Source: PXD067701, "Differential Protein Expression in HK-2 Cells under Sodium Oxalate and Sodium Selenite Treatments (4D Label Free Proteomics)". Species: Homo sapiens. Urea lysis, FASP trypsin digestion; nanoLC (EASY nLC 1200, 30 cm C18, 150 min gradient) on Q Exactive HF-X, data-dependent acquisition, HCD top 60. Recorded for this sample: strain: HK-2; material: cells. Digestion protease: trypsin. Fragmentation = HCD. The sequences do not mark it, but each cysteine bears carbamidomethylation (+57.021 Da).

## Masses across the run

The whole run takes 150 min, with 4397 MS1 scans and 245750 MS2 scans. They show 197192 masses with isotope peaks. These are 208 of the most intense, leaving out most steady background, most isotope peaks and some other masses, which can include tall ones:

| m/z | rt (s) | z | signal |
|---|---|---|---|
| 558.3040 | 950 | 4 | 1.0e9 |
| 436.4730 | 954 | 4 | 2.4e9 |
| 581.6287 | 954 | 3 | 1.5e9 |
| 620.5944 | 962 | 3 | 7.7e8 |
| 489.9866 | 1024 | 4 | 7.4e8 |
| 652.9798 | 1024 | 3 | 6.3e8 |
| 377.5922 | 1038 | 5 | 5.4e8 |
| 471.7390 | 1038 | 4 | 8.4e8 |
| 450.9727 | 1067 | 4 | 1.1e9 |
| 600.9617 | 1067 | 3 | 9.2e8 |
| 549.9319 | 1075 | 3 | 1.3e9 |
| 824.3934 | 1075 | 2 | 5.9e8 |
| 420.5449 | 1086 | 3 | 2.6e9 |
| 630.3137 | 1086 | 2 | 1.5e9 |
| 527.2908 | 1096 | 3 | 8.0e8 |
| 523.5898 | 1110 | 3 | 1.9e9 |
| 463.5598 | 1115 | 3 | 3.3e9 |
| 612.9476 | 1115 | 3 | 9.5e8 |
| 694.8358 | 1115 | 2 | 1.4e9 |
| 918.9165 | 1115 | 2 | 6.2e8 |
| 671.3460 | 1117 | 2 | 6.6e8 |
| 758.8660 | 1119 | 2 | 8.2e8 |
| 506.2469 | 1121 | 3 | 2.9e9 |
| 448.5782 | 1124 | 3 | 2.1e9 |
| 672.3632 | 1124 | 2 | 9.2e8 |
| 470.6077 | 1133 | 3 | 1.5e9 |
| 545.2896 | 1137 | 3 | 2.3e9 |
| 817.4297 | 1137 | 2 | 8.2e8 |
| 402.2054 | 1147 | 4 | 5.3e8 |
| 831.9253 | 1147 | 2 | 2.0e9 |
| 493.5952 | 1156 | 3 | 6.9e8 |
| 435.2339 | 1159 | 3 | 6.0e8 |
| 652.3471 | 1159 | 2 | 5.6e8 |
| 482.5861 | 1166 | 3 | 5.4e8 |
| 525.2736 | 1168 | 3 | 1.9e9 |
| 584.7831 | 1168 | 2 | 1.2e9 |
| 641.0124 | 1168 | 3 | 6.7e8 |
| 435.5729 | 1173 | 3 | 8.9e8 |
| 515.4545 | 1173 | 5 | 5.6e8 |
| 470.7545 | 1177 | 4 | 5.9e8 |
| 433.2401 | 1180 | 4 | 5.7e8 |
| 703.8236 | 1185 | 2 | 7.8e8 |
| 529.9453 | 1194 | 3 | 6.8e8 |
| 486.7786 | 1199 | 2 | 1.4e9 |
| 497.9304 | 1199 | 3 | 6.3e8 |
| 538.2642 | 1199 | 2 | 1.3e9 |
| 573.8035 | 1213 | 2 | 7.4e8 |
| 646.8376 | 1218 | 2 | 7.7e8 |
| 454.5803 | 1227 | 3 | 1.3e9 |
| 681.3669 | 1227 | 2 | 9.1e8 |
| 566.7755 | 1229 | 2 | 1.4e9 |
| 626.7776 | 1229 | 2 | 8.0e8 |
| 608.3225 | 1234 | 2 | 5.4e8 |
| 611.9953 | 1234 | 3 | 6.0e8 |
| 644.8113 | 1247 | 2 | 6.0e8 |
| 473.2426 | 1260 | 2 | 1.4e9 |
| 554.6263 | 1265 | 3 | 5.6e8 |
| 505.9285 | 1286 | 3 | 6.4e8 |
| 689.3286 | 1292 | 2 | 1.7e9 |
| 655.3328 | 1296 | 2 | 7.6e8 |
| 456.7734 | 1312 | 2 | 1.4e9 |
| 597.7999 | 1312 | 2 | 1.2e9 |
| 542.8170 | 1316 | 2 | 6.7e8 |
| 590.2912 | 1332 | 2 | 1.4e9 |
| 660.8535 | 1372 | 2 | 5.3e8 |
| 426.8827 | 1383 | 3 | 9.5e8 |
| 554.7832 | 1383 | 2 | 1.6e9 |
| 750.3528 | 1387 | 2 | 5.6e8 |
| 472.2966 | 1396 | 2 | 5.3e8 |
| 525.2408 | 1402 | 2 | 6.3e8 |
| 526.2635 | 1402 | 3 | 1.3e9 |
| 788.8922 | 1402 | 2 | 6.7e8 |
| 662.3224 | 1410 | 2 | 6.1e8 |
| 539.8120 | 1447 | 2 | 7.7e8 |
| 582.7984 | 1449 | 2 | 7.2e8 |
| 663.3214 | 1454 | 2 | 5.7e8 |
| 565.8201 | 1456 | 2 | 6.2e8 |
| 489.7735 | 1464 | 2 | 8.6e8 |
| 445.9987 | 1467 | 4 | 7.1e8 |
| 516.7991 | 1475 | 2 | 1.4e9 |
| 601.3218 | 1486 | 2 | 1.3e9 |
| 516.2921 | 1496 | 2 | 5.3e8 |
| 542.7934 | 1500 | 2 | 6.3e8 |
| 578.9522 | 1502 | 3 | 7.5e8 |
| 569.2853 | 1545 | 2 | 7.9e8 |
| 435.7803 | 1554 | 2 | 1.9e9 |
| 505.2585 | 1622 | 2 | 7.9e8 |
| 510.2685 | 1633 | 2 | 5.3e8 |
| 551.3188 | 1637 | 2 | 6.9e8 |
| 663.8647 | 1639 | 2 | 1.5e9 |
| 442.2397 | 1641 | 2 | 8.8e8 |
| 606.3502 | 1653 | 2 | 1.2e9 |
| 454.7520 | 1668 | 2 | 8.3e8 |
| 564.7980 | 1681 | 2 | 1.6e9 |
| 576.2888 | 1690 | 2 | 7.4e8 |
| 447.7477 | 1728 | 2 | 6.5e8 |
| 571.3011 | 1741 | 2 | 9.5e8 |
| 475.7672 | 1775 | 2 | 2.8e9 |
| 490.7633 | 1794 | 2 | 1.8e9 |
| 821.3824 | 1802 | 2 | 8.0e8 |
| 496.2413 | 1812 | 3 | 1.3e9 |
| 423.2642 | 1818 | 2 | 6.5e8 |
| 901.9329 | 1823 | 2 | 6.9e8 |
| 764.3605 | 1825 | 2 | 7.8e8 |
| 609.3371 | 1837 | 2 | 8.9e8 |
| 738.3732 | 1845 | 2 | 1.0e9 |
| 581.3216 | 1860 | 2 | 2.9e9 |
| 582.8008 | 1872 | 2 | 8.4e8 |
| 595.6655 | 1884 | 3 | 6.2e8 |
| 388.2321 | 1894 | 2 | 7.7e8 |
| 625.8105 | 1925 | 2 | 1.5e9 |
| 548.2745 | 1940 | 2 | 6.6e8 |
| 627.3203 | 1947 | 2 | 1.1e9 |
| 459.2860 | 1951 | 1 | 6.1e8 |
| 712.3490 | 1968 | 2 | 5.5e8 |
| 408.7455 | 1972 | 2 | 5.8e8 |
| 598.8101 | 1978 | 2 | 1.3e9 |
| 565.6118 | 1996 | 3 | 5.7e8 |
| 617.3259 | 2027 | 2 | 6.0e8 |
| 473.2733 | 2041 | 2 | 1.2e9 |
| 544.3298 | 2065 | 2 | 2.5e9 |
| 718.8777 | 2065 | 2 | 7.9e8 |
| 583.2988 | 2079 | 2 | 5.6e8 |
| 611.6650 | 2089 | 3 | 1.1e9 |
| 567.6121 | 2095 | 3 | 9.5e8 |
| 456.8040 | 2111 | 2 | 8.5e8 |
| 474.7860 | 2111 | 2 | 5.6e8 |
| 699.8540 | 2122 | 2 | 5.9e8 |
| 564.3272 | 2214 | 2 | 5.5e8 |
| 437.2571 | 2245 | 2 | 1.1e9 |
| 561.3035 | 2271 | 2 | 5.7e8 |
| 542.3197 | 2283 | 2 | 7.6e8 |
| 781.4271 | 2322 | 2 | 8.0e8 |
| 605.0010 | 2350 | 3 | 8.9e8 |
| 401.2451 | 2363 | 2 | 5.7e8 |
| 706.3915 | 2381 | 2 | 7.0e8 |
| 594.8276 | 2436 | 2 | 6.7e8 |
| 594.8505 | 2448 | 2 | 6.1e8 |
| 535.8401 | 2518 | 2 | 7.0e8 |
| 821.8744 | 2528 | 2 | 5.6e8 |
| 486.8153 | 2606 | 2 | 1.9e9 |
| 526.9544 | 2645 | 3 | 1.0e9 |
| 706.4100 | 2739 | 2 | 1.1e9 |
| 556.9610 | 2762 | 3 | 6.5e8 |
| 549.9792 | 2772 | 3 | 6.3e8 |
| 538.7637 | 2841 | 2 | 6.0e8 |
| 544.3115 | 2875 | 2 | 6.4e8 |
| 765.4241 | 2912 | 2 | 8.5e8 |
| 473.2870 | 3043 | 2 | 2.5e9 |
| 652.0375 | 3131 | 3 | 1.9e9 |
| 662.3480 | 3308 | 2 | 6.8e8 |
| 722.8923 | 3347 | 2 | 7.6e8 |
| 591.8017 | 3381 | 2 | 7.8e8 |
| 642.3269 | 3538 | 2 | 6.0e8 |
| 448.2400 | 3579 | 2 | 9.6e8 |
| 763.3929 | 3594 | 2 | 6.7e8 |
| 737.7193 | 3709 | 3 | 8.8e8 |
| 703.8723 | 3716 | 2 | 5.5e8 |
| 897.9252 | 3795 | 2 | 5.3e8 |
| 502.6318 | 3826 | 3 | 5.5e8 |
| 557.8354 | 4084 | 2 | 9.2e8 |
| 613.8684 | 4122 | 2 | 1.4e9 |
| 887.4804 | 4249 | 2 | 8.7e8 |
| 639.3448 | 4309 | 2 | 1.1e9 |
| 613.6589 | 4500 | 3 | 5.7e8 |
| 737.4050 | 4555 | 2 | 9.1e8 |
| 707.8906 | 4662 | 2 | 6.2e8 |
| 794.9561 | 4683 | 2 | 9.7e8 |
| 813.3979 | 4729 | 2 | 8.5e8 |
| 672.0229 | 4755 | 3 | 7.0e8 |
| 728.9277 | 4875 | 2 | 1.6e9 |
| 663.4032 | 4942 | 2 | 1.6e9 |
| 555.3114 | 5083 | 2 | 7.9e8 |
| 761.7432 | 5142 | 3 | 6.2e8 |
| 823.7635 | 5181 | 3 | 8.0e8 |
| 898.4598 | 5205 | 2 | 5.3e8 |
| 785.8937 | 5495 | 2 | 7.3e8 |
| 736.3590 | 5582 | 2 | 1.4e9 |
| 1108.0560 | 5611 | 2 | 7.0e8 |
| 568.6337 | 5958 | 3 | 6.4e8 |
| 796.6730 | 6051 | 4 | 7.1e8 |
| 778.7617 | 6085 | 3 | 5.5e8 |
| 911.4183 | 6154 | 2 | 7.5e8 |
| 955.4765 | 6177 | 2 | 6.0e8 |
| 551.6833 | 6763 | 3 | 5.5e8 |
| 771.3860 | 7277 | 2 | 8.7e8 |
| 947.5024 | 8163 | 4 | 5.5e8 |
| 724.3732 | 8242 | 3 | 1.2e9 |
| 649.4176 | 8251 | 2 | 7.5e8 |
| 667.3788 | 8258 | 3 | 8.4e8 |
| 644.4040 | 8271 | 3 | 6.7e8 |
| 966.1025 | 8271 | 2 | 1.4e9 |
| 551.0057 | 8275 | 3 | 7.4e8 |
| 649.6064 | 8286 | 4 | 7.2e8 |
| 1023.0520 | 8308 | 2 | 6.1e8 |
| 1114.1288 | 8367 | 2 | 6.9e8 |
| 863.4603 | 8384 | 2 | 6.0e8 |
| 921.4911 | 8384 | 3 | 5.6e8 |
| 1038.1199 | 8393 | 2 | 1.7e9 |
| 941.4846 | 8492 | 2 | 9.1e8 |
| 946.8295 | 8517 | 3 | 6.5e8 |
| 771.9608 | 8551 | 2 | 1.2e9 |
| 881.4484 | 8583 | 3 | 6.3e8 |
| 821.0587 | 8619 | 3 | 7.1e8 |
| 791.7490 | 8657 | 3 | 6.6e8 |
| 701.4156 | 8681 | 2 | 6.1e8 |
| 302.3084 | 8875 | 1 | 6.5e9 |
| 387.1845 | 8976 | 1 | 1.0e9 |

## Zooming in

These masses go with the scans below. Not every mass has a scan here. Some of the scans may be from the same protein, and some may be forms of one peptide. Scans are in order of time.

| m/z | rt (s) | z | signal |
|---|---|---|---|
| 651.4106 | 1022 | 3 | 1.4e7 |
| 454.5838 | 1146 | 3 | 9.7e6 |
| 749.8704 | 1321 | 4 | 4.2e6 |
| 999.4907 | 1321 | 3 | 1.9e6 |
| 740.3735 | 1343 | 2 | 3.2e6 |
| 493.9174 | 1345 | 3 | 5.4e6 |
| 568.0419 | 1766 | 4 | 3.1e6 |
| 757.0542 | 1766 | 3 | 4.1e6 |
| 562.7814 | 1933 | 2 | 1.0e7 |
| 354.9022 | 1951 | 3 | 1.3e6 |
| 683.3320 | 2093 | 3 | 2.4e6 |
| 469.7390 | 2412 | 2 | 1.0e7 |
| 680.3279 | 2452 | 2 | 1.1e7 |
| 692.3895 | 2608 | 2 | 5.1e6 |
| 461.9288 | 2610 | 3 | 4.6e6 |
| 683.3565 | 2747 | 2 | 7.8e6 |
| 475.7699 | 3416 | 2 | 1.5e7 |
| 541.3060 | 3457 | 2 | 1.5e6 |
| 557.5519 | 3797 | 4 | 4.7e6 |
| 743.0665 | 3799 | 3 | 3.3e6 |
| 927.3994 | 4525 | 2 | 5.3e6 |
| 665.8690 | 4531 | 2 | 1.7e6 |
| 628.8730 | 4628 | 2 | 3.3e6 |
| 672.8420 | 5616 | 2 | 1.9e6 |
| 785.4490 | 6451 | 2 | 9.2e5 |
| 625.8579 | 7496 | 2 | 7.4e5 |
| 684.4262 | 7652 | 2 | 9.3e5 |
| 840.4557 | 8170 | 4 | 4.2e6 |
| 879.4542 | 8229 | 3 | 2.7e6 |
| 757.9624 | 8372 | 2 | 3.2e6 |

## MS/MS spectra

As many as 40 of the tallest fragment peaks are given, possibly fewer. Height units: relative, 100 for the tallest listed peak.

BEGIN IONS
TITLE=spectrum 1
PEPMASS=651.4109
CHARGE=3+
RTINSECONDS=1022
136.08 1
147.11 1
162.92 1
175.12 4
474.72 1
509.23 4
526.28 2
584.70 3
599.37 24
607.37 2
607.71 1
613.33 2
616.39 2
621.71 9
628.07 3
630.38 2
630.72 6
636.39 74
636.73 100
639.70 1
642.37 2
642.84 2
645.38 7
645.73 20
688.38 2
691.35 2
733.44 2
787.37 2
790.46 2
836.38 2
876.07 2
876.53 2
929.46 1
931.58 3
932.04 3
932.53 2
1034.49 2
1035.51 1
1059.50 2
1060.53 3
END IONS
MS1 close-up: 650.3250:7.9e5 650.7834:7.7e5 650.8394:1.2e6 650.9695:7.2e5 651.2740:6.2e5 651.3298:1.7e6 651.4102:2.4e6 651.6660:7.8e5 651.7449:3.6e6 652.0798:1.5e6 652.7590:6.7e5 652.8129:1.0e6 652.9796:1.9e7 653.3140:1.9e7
Ranking: no confident match

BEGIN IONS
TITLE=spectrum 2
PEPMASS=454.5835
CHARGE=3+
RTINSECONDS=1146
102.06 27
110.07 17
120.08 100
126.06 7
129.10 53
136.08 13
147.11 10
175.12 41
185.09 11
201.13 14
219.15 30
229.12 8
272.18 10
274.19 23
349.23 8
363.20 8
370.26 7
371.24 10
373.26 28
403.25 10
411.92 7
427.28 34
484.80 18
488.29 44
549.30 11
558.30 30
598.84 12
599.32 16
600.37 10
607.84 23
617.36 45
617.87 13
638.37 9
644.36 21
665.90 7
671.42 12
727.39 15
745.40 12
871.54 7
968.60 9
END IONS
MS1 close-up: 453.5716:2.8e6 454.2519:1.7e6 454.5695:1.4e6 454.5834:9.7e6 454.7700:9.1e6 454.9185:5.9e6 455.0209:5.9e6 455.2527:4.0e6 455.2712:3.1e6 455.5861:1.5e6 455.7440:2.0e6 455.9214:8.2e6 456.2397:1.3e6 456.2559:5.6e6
Ranking:
- FVRPSGTEDVVR, probability 99%
Assignments:
102.06: imm(E)
120.08: imm(F)
175.12: y1+
185.09: int. PS
219.15: a2+
274.19: y2+
373.26: y3+
403.25: b3+
488.29: y4+
549.30: y10-H2O++
558.30: y10++
598.84: y11-H2O++
599.32: y5-H2O+
607.84: y11++
644.36: b6+
727.39: b7-H2O+
745.40: b7+

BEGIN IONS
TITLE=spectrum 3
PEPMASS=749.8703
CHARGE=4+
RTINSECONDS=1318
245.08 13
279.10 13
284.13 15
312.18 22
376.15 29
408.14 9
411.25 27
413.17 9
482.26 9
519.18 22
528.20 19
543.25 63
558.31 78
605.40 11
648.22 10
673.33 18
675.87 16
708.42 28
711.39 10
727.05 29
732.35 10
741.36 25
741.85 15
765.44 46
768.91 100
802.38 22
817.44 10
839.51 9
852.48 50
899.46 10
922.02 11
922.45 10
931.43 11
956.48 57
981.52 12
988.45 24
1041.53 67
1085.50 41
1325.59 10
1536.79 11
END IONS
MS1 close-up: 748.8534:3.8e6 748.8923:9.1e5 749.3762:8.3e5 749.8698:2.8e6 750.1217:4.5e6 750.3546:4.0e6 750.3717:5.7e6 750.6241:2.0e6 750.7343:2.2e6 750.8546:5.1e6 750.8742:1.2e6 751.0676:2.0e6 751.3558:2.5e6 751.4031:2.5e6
Ranking:
- VLVHRPHGPELDADPYDPGEEDPAQSR, probability 90%
Assignments:
245.08: int. ED
279.10: int. YD
284.13: int. GPE
376.15: int. DPY
411.25: b7-H2O++
528.20: int. PGEED
543.25: y10++
558.31: y5+
605.40: b5+
673.33: y6+
675.87: b12++
711.39: b13++
768.91: b14++
802.38: y7+
817.44: b15++
839.51: b7+
931.43: y8+
956.48: b17++
988.45: y9+
1085.50: y10+

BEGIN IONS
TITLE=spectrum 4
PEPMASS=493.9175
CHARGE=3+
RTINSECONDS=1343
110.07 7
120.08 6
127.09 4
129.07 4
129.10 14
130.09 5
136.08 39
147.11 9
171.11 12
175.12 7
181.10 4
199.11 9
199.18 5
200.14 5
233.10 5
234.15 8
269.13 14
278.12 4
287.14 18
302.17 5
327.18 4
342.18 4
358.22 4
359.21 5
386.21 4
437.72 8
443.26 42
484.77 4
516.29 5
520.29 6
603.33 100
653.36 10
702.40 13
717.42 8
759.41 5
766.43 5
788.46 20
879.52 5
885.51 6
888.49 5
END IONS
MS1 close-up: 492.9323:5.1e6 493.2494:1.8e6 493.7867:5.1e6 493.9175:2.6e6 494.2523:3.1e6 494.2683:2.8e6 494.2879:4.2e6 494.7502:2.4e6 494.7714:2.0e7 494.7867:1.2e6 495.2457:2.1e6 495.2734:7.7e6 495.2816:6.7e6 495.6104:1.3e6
Ranking:
- YNYCLIHNVQR, probability 95%
Assignments:
110.07: imm(H)
136.08: imm(Y)
175.12: y1+
278.12: b2+
327.18: y5++
342.18: int. NVQ
516.29: y4+
520.29: y8++
653.36: y5+
766.43: y6+
879.52: y7+

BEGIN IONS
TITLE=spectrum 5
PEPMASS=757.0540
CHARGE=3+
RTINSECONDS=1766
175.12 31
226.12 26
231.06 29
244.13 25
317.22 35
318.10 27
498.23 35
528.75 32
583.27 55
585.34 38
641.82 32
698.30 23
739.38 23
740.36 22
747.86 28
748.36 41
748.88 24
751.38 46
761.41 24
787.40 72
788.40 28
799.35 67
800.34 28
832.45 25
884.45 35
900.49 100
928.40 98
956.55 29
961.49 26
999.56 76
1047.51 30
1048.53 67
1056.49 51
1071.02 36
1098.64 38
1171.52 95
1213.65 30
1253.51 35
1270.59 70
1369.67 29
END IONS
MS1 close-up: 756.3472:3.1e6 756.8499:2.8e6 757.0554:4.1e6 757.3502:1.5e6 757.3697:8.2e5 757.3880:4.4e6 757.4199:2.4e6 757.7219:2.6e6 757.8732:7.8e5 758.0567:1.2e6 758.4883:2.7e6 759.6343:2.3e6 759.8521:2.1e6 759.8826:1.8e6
Ranking:
- KGGDQTSLLVVDKETDNMYR, probability 99%
Assignments:
175.12: y1+
226.12: b3-NH3+
244.13: int. DK
528.75: y8++
583.27: y4+
698.30: y5+
751.38: precursor-NH3+++
787.40: b8+
799.35: y6+
900.49: b9+
928.40: y7+
999.56: b10+
1056.49: y8+
1071.02: y19++
1098.64: b11+
1171.52: y9+
1213.65: b12+
1270.59: y10+
1369.67: y11+

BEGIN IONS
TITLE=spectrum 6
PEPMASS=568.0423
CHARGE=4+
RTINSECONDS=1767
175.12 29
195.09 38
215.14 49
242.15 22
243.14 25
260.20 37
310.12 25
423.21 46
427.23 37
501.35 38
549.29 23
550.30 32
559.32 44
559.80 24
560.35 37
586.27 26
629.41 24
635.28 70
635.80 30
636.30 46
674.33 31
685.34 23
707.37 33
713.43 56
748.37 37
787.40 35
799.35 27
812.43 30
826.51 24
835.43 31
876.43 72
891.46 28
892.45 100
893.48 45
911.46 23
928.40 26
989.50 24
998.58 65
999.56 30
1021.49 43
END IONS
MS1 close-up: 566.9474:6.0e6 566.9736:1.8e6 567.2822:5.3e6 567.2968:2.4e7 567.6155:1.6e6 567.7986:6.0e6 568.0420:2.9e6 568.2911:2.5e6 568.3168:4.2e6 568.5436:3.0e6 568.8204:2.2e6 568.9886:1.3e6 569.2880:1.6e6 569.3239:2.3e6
Same neutral mass as scan 5, at another charge and at about the same time. Shared peaks include scan 5's b8+, b10+, y1+, y6+ and y7+.
Ranking:
- KGGDQTSLLVVDKETDNMYR, probability 90%
Assignments:
175.12: y1+
586.27: y9++
635.80: y10++
636.30: y10++ 13C
674.33: b7+
685.34: y11++
787.40: b8+
799.35: y6+
835.43: b16-NH3++
892.45: y15++
928.40: y7+
999.56: b10+
Probably mixed in: HGDLPDIQIK/2 at m/z 568.32, with b2+ 195.09, y2+ 260.20, b3+ 310.12, b7+ 748.37, y7+ 826.51, b8+ 876.43

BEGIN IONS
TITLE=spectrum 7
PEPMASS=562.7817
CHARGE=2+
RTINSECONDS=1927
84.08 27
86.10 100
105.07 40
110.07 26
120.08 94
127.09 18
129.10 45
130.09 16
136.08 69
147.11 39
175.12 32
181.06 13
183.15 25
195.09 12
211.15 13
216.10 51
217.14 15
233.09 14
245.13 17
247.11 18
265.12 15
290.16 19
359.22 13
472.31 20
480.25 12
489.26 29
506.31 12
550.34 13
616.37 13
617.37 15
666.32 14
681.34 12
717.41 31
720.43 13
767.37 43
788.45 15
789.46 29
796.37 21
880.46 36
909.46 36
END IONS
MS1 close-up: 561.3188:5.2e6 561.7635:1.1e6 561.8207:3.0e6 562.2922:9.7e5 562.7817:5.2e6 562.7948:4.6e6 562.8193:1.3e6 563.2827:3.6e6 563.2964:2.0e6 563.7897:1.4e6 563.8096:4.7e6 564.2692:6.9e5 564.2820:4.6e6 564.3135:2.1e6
Ranking:
- SQLDCNFLK, probability 99%
Assignments:
84.08: imm(K-NH3)
86.10: imm(L/I)
120.08: imm(F)
129.10: y1-H2O+
130.09: y1-NH3+
147.11: y1+
216.10: b2+
681.34: y5+
796.37: y6+
909.46: y7+

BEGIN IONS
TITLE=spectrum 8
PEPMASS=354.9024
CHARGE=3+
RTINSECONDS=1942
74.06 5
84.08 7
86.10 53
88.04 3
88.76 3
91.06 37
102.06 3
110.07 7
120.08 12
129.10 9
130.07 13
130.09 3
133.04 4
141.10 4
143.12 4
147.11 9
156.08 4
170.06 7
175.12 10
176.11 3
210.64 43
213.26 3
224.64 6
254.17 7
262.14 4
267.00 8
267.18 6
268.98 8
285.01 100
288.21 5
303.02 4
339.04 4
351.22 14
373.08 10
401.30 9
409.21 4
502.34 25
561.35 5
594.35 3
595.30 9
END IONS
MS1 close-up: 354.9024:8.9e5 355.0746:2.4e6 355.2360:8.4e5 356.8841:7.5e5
Ranking:
- PRPPITLLR, probability 98%
Assignments:
74.06: imm(T)
86.10: imm(L/I)
175.12: y1+
176.11: b3++
224.64: b4++
254.17: b2+
288.21: y2+
351.22: b3+
401.30: y3+
502.34: y4+
561.35: b5+

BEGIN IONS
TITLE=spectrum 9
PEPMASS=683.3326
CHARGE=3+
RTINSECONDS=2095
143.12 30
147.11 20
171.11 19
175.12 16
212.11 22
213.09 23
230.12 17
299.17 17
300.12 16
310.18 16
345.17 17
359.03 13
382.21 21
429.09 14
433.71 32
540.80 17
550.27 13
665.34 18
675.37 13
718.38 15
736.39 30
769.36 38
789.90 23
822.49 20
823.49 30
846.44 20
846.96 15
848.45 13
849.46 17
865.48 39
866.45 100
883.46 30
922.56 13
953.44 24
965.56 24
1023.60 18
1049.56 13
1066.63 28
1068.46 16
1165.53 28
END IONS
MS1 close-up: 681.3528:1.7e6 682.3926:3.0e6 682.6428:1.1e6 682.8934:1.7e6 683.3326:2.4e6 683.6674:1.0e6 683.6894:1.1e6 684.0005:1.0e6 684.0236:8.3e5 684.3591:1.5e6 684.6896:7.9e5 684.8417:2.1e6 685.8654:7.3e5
Ranking:
- HPQPYIFPDSPGGTSYER, probability 90%
Assignments:
175.12: y1+
212.11: int. PGG
345.17: b3-H2O+
433.71: y8++
718.38: b6-H2O+
736.39: b6+
769.36: y7+
883.46: b7+
953.44: y9+
1068.46: y10+
1165.53: y11+

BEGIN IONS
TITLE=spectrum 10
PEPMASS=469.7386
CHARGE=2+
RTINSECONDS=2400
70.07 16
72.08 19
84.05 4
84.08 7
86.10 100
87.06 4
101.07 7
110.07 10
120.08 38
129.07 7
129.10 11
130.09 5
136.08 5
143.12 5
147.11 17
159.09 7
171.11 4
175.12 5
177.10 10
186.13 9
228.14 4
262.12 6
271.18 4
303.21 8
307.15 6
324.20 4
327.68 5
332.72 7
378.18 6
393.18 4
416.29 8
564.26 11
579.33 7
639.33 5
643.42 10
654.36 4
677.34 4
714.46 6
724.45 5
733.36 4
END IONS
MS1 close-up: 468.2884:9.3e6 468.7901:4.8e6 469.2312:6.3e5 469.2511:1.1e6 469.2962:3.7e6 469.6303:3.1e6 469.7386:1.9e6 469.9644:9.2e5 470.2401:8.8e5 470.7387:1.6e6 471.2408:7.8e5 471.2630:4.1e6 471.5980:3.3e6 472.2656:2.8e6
Ranking:
- GGFIWACK, probability 99%
Assignments:
84.08: imm(K-NH3)
86.10: imm(L/I)
87.06: a2+
120.08: imm(F)
129.10: y1-H2O+
130.09: y1-NH3+
147.11: y1+
159.09: imm(W)
262.12: b3+
307.15: y2+
378.18: y3+
564.26: y4+
677.34: y5+

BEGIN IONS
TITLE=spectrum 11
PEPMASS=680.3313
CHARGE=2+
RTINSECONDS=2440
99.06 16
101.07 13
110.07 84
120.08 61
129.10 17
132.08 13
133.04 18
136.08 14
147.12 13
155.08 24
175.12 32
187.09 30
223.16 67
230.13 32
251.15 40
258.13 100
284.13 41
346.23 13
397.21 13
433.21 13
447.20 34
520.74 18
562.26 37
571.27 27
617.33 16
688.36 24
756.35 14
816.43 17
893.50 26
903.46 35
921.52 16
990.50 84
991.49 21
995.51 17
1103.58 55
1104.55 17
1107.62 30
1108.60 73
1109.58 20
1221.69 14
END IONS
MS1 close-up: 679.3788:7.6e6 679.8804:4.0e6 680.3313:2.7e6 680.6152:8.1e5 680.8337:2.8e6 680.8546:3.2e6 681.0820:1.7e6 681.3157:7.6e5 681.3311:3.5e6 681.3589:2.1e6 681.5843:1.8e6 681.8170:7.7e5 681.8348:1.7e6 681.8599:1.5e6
Ranking:
- PGELCAQHFTLS, probability 99%
Assignments:
101.07: imm(Q)
110.07: imm(H)
120.08: imm(F)
133.04: imm(C(cam))
155.08: b2+
284.13: b3+
397.21: b4+
447.20: b8++
520.74: b9++
562.26: b10-H2O++
571.27: b10++
756.35: b7+

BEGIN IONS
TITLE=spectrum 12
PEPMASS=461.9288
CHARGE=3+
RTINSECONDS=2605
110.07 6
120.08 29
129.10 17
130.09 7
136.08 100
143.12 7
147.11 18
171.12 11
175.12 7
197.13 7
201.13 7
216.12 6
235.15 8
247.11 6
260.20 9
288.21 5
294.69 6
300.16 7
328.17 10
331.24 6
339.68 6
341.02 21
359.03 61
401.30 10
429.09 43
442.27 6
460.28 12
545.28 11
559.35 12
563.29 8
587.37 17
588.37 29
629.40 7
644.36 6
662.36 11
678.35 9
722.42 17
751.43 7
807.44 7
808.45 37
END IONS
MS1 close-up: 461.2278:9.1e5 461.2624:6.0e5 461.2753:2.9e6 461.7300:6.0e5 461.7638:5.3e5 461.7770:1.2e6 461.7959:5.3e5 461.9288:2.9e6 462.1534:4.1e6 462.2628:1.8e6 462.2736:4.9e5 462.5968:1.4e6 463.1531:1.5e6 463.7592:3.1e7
Ranking:
- KDFATVYVEAIK, probability 99%
Assignments:
120.08: imm(F)
129.10: y1-H2O+
130.09: y1-NH3+
136.08: imm(Y)
147.11: y1+
260.20: y2+
300.16: int. VEA
331.24: y3+
442.27: y4-H2O+
460.28: y4+
545.28: b5-H2O+
559.35: y5+
563.29: b5+
644.36: b6-H2O+
662.36: b6+
722.42: y6+

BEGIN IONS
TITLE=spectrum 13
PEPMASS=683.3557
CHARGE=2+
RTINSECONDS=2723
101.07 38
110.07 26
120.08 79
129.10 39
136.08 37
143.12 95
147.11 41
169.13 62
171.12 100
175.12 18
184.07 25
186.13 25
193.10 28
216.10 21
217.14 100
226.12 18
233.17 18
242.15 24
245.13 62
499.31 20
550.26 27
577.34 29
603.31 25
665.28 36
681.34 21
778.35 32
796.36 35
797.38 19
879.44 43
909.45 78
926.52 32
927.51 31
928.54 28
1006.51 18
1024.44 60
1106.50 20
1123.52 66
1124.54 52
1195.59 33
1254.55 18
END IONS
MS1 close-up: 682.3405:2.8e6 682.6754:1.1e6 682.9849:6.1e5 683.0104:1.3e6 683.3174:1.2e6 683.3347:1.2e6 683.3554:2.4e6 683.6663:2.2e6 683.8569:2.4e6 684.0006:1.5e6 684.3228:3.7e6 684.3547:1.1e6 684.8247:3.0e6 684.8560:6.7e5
Compared with scan 7, this peptide measures about 241.15 Da heavier. Recurring here: that scan's y1+, y5+, y6+ and y7+.
Ranking:
- AVASQLDCNFLK, probability 99%
Assignments:
101.07: imm(Q)
120.08: imm(F)
129.10: y1-H2O+
143.12: a2+
147.11: y1+
171.12: b2+
242.15: b3+
681.34: y5+
778.35: y6-H2O+
796.36: y6+
909.45: y7+
1106.50: b10+
1124.54: y9+
1195.59: y10+

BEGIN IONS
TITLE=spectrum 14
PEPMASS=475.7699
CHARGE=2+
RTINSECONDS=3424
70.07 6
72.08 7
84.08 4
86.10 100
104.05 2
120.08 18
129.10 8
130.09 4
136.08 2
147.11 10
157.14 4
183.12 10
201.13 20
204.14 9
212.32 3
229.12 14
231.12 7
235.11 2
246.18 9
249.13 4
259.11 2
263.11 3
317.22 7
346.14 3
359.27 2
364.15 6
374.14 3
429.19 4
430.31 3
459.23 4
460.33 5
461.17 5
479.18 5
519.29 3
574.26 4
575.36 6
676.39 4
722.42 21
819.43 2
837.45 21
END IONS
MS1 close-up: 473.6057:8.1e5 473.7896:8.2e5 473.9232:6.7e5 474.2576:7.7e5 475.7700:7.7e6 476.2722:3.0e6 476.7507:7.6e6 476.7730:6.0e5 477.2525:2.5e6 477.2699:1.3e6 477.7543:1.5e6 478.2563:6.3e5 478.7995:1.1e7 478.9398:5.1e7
Ranking:
- IDYEAIVK, probability 99%
Assignments:
72.08: imm(V)
84.08: imm(K-NH3)
86.10: imm(L/I)
129.10: y1-H2O+
130.09: y1-NH3+
136.08: imm(Y)
147.11: y1+
201.13: a2+
229.12: b2+
246.18: y2+
346.14: int. YEA-H2O
359.27: y3+
364.15: int. YEA
430.31: y4+
479.18: int. DYEA
574.26: b5-H2O+
722.42: y6+
837.45: y7+

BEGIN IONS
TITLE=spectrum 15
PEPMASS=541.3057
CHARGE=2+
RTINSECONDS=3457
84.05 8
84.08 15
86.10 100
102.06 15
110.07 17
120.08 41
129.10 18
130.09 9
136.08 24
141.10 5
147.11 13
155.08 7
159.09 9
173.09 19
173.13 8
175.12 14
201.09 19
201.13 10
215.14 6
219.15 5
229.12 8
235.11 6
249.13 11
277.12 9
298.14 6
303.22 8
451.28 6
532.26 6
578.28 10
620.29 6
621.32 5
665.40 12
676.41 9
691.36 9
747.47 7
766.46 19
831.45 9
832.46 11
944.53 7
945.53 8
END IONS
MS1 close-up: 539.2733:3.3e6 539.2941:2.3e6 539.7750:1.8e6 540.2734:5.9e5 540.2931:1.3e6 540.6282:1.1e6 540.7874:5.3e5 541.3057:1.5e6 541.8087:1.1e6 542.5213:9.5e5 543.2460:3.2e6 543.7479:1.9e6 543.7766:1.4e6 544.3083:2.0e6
Ranking:
- DSLTTLYLR, probability 70%
- something unlisted, probability 30%
Assignments:
86.10: imm(L/I)
136.08: imm(Y)
175.12: y1+
298.14: b3-H2O+
451.28: y3+
665.40: y5+
766.46: y6+

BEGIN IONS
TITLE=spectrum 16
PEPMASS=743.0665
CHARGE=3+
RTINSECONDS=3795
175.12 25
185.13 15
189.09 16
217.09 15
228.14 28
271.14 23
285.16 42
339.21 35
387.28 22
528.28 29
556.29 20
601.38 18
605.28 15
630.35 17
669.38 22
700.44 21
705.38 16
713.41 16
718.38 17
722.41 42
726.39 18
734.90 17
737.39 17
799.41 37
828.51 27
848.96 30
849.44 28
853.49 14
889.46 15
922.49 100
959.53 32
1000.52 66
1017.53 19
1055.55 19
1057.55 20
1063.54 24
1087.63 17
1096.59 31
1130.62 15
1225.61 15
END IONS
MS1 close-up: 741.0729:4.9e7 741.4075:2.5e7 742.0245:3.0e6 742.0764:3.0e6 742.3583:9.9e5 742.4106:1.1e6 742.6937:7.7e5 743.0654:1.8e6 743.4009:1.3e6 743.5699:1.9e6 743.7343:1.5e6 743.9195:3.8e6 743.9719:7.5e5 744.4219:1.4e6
Ranking:
- INGVFVDKEEHMQVVDLVR, probability 99%
Assignments:
175.12: y1+
228.14: b2+
285.16: b3+
387.28: y3+
601.38: y5+
630.35: b6+
700.44: y6+
705.38: y18+++
737.39: precursor-NH3+++
799.41: y13++
828.51: y7+
848.96: y14++
922.49: y15++
959.53: y8+
1000.52: y17++
1057.55: y18++
1096.59: y9+

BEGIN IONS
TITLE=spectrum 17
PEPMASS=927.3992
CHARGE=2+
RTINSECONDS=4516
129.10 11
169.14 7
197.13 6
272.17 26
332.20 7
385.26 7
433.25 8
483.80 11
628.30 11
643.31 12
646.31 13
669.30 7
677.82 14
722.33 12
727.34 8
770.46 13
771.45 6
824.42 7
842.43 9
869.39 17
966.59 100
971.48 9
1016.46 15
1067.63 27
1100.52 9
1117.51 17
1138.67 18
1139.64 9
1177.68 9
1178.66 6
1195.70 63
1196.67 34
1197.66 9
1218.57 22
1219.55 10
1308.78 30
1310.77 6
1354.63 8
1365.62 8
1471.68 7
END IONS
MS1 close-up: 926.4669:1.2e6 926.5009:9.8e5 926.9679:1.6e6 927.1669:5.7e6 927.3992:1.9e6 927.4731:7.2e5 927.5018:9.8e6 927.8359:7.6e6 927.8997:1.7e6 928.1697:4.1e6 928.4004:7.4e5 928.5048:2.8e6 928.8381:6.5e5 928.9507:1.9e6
Ranking:
- GGGDDSFTTFFCETGAGK, probability 90%
Assignments:
129.10: y1-H2O+
332.20: y4+
433.25: y5+
722.33: y7+
869.39: y8+
1016.46: y9+
1117.51: y10+
1218.57: y11+
1365.62: y12+

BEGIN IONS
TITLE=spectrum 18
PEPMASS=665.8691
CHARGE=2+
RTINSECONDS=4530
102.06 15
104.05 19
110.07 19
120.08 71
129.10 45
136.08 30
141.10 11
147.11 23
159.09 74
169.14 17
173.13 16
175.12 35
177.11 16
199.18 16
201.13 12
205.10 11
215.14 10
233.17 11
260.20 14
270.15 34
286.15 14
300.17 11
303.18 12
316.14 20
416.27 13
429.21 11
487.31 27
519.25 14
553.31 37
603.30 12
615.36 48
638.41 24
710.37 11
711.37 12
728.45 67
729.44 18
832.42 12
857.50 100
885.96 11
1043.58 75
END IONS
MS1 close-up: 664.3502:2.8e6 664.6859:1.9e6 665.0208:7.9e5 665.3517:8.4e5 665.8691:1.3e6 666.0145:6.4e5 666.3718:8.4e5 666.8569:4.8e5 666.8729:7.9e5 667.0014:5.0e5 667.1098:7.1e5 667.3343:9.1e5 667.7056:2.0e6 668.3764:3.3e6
Ranking:
- SSLWELQALQR, probability 99%
Assignments:
102.06: imm(E)
159.09: imm(W)
173.13: int. SL-CO
175.12: y1+
201.13: int. SL
270.15: b3-H2O+
300.17: int. LW
303.18: y2+
316.14: int. WE
416.27: y3+
487.31: y4+
615.36: y5+
728.45: y6+
857.50: y7+
1043.58: y8+

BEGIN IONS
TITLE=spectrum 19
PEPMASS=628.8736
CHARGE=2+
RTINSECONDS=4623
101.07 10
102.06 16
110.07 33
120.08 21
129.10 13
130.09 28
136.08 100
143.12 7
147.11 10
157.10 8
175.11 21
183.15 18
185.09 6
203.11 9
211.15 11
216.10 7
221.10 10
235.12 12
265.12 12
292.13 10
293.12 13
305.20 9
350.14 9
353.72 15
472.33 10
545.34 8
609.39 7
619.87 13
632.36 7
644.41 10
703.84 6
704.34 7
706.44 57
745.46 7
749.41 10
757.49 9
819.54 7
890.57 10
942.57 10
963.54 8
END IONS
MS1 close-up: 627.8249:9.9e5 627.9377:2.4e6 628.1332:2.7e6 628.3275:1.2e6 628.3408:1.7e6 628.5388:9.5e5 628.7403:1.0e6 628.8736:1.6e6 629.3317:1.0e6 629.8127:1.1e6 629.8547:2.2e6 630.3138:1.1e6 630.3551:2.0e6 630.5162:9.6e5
Ranking:
- QSVGQIVGEVLK, probability 90%
Assignments:
101.07: a1+
102.06: imm(E)
129.10: y1-H2O+
130.09: y1-NH3+
147.11: y1+
216.10: b2+
545.34: y5+
619.87: precursor-H2O++
644.41: y6+
757.49: y7+
942.57: y9+

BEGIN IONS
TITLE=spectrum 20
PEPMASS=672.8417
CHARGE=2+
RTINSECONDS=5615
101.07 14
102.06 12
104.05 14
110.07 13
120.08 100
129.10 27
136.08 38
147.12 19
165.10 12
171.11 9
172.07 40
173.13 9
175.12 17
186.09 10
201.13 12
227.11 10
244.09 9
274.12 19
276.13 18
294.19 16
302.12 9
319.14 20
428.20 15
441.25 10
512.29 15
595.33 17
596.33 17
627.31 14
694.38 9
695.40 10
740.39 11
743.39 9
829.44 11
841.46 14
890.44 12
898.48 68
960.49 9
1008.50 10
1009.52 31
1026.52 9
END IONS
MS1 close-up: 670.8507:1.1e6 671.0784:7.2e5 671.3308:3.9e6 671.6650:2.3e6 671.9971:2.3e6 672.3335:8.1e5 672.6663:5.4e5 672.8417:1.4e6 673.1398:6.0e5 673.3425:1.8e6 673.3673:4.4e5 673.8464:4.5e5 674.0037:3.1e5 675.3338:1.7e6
Ranking:
- GNFQGTLDAFFK, probability 99%
Assignments:
101.07: imm(Q)
120.08: imm(F)
129.10: y1-H2O+
147.12: y1+
172.07: b2+
186.09: int. QG
294.19: y2+
302.12: b3-NH3+
319.14: b3+
441.25: y3+
512.29: y4+
627.31: y5+
740.39: y6+
841.46: y7+
898.48: y8+
1008.50: y9-H2O+
1009.52: y9-NH3+
1026.52: y9+

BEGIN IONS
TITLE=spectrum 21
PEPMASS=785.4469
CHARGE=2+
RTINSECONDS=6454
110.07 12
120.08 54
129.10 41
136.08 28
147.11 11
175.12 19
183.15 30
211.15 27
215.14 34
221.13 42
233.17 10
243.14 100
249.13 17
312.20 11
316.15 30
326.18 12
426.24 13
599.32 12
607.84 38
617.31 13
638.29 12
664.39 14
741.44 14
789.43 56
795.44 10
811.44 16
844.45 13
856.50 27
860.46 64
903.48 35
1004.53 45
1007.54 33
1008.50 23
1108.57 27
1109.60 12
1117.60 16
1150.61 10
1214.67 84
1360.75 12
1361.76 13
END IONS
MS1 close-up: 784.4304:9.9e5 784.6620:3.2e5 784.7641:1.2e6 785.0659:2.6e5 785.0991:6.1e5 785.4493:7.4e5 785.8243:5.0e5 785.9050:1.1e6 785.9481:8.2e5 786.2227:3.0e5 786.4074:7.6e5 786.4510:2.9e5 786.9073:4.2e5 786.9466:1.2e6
Ranking:
- IELPLTNPELFQR, probability 99%
Assignments:
120.08: imm(F)
175.12: y1+
215.14: a2+
243.14: b2+
312.20: int. PLT
426.24: int. PLTN
599.32: y10-NH3++
607.84: y10++
664.39: y11++
789.43: y6+
903.48: y7+
1004.53: y8+
1007.54: b9+
1117.60: y9+
1214.67: y10+

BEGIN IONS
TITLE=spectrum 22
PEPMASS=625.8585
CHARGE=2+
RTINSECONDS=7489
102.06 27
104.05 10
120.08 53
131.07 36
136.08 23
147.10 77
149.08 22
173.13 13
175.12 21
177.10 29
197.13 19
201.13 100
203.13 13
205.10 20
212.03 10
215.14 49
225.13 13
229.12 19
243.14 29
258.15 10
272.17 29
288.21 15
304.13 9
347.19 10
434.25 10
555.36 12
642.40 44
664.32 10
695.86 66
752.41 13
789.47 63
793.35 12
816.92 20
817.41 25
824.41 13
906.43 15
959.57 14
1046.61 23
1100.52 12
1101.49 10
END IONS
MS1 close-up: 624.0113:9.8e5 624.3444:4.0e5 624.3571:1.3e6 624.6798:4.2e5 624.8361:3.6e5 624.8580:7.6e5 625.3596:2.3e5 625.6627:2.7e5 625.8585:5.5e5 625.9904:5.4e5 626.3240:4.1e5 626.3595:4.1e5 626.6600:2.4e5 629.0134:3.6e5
Ranking:
- GFSGLFSGLIPR, probability 99%
Assignments:
120.08: imm(F)
175.12: y1+
177.10: a2+
205.10: b2+
272.17: y2+
555.36: y5+
642.40: y6+
789.47: y7+
959.57: y9+
1046.61: y10+

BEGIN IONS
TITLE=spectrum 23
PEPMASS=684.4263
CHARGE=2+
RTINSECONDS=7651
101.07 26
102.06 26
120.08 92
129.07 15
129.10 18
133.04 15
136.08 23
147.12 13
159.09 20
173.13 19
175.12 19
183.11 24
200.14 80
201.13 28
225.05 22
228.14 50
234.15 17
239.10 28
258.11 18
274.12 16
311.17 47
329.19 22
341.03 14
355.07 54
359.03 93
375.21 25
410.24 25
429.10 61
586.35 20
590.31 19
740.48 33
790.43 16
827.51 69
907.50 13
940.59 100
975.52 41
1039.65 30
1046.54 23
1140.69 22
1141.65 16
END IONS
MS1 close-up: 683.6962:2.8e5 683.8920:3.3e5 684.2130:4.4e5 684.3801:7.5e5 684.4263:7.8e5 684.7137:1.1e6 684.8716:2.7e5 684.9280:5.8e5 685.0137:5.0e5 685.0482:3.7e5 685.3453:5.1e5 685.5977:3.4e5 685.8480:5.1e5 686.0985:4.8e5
Ranking:
- GAVTVISPLELIR, probability 99%
Assignments:
101.07: a2+
102.06: imm(E)
129.07: b2+
175.12: y1+
200.14: a3+
228.14: b3+
311.17: b4-H2O+
329.19: b4+
410.24: b5-H2O+
740.48: y6+
827.51: y7+
940.59: y8+
1039.65: y9+
1140.69: y10+

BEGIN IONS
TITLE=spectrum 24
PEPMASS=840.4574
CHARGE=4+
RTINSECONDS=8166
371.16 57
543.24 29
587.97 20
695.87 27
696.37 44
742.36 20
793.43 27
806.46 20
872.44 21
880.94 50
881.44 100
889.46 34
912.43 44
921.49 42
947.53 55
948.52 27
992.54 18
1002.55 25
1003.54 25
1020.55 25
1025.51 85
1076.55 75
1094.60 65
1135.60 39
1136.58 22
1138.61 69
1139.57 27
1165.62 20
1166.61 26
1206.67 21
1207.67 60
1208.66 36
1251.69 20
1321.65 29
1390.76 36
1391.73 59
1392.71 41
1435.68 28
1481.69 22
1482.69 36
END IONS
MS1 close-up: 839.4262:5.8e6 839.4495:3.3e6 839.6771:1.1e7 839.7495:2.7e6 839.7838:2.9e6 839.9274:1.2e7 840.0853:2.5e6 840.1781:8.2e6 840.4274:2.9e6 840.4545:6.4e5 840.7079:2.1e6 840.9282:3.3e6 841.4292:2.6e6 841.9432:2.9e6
Ranking:
- KGPEPVPLEFIPAQGLLGRPGELCAQHFTLS, probability 60%
- something unlisted, probability 40%
Assignments:
947.53: b9+
1076.55: y20++
1094.60: b10+
1207.67: b11+

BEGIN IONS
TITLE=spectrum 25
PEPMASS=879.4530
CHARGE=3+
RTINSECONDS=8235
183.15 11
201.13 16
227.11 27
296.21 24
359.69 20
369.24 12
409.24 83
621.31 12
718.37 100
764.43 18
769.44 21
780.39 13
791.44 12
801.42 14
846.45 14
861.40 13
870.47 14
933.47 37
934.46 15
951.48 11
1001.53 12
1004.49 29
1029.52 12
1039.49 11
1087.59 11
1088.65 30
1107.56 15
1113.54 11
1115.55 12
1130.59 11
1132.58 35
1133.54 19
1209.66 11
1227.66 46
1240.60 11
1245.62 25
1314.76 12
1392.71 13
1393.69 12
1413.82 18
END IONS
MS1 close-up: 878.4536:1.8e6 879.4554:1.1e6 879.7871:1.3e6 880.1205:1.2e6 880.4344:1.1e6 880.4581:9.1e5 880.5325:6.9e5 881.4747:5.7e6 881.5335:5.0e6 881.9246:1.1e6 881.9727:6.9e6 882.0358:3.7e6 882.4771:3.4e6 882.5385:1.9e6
Ranking:
- LSLMEQVSGVEAFLQASQPPDPHR, probability 90%
Assignments:
201.13: b2+
359.69: y6++
409.24: y3+
621.31: y5+
718.37: y6+
801.42: b7+
846.45: y15++
933.47: y8+
1004.49: y9+
1115.55: y10-NH3+
1132.58: y10+
1245.62: y11+
1392.71: y12+

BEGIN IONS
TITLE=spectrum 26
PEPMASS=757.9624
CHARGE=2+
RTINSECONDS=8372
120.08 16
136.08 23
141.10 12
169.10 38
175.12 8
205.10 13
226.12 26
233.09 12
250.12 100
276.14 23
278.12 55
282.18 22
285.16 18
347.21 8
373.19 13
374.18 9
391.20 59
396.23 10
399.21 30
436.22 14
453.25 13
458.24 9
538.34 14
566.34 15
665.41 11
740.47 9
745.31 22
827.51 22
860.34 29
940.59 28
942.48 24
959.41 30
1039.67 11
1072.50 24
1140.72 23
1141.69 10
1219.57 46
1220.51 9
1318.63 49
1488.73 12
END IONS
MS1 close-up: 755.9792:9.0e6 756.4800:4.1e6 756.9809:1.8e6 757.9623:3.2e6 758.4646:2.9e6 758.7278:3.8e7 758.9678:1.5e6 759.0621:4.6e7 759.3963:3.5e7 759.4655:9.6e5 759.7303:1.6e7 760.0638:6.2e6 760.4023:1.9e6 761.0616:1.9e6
Compared with scan 23, the neutral mass is about 147.07 Da heavier. Recurring here: that scan's y1+, y6+, y7+, y8+, y9+ and y10+. Moved by the same mass: that scan's b2+ to 276.14 (b3+ here).
Ranking:
- FGAVTVISPLELIR, probability 99%
Assignments:
120.08: imm(F)
175.12: y1+
205.10: b2+
276.14: b3+
458.24: b5-H2O+
740.47: y6+
827.51: y7+
940.59: y8+
1039.67: y9+
1140.72: y10+

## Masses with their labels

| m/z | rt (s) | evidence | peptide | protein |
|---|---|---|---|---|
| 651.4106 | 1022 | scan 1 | not assigned | - |
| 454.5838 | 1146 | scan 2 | FVRPSGTEDVVR | PGM3 |
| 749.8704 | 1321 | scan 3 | VLVHRPHGPELDADPYDPGEEDPAQSR | NOC4L |
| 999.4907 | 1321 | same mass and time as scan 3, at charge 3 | VLVHRPHGPELDADPYDPGEEDPAQSR | NOC4L |
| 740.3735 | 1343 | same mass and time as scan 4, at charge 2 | YNYCLIHNVQR | PPIL4 |
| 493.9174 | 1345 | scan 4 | YNYCLIHNVQR | PPIL4 |
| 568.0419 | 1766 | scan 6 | KGGDQTSLLVVDKETDNMYR | PDZK1 (or a close relative) |
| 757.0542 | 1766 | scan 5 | KGGDQTSLLVVDKETDNMYR | PDZK1 (or a close relative) |
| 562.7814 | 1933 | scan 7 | SQLDCNFLK | PSMC6 |
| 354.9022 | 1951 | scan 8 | PRPPITLLR | SAP130 |
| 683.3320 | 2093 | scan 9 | HPQPYIFPDSPGGTSYER | NDUFB9 |
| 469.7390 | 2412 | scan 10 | GGFIWACK | IDH1 |
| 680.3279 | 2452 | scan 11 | PGELCAQHFTLS | NOC4L |
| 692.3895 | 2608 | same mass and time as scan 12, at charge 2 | KDFATVYVEAIK | APOA1 of Bos taurus, a contaminant |
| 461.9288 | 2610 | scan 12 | KDFATVYVEAIK | APOA1 of Bos taurus, a contaminant |
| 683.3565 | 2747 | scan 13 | AVASQLDCNFLK | PSMC6 |
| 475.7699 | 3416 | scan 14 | IDYEAIVK | PSMC6 |
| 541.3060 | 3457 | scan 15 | DSLTTLYLR (uncertain) | SHOC2, if the peptide is right |
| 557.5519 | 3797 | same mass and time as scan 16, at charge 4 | INGVFVDKEEHMQVVDLVR | PDZK1 |
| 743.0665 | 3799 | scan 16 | INGVFVDKEEHMQVVDLVR | PDZK1 |
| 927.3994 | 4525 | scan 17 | GGGDDSFTTFFCETGAGK | TUBA4A |
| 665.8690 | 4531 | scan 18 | SSLWELQALQR | NOC4L |
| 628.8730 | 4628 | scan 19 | QSVGQIVGEVLK | PSMC6 |
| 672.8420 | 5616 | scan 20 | GNFQGTLDAFFK | SLC25A40 |
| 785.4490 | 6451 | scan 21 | IELPLTNPELFQR | PSMC6 |
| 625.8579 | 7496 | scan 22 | GFSGLFSGLIPR | SLC25A40 |
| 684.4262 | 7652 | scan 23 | GAVTVISPLELIR | SLC25A40 |
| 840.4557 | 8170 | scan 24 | KGPEPVPLEFIPAQGLLGRPGELCAQHFTLS (uncertain) | NOC4L, if the peptide is right |
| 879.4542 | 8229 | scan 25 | LSLMEQVSGVEAFLQASQPPDPHR | IRS2 |
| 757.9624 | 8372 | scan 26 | FGAVTVISPLELIR | SLC25A40 |

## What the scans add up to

- Scans 3, 11 and 18: 3 peptides of Nucleolar complex protein 4 homolog (NOC4L, Q9BVI4). These scans cover residues 403-429, 433-443 and 505-516 of its 516 residues. Scan 24 may belong here too.
- Scans 5, 6 and 16: 2 peptides of Na(+)/H(+) exchange regulatory cofactor NHE-RF3 (PDZK1, Q5T2W1). These scans cover residues 58-76 and 310-329 of its 519 residues. 1 of the peptides could also come from a close relative.
- Scans 7, 13, 14, 19 and 21: 5 peptides of 26S proteasome regulatory subunit 10B (PSMC6, P62333). These scans cover residues 51-62, 149-161, 186-197 and 326-333 of its 389 residues.
- Scans 20, 22, 23 and 26: 4 peptides of Mitochondrial glutathione transporter SLC25A40 (SLC25A40, Q8TBP6). These scans cover residues 82-93, 153-166 and 295-306 of its 338 residues.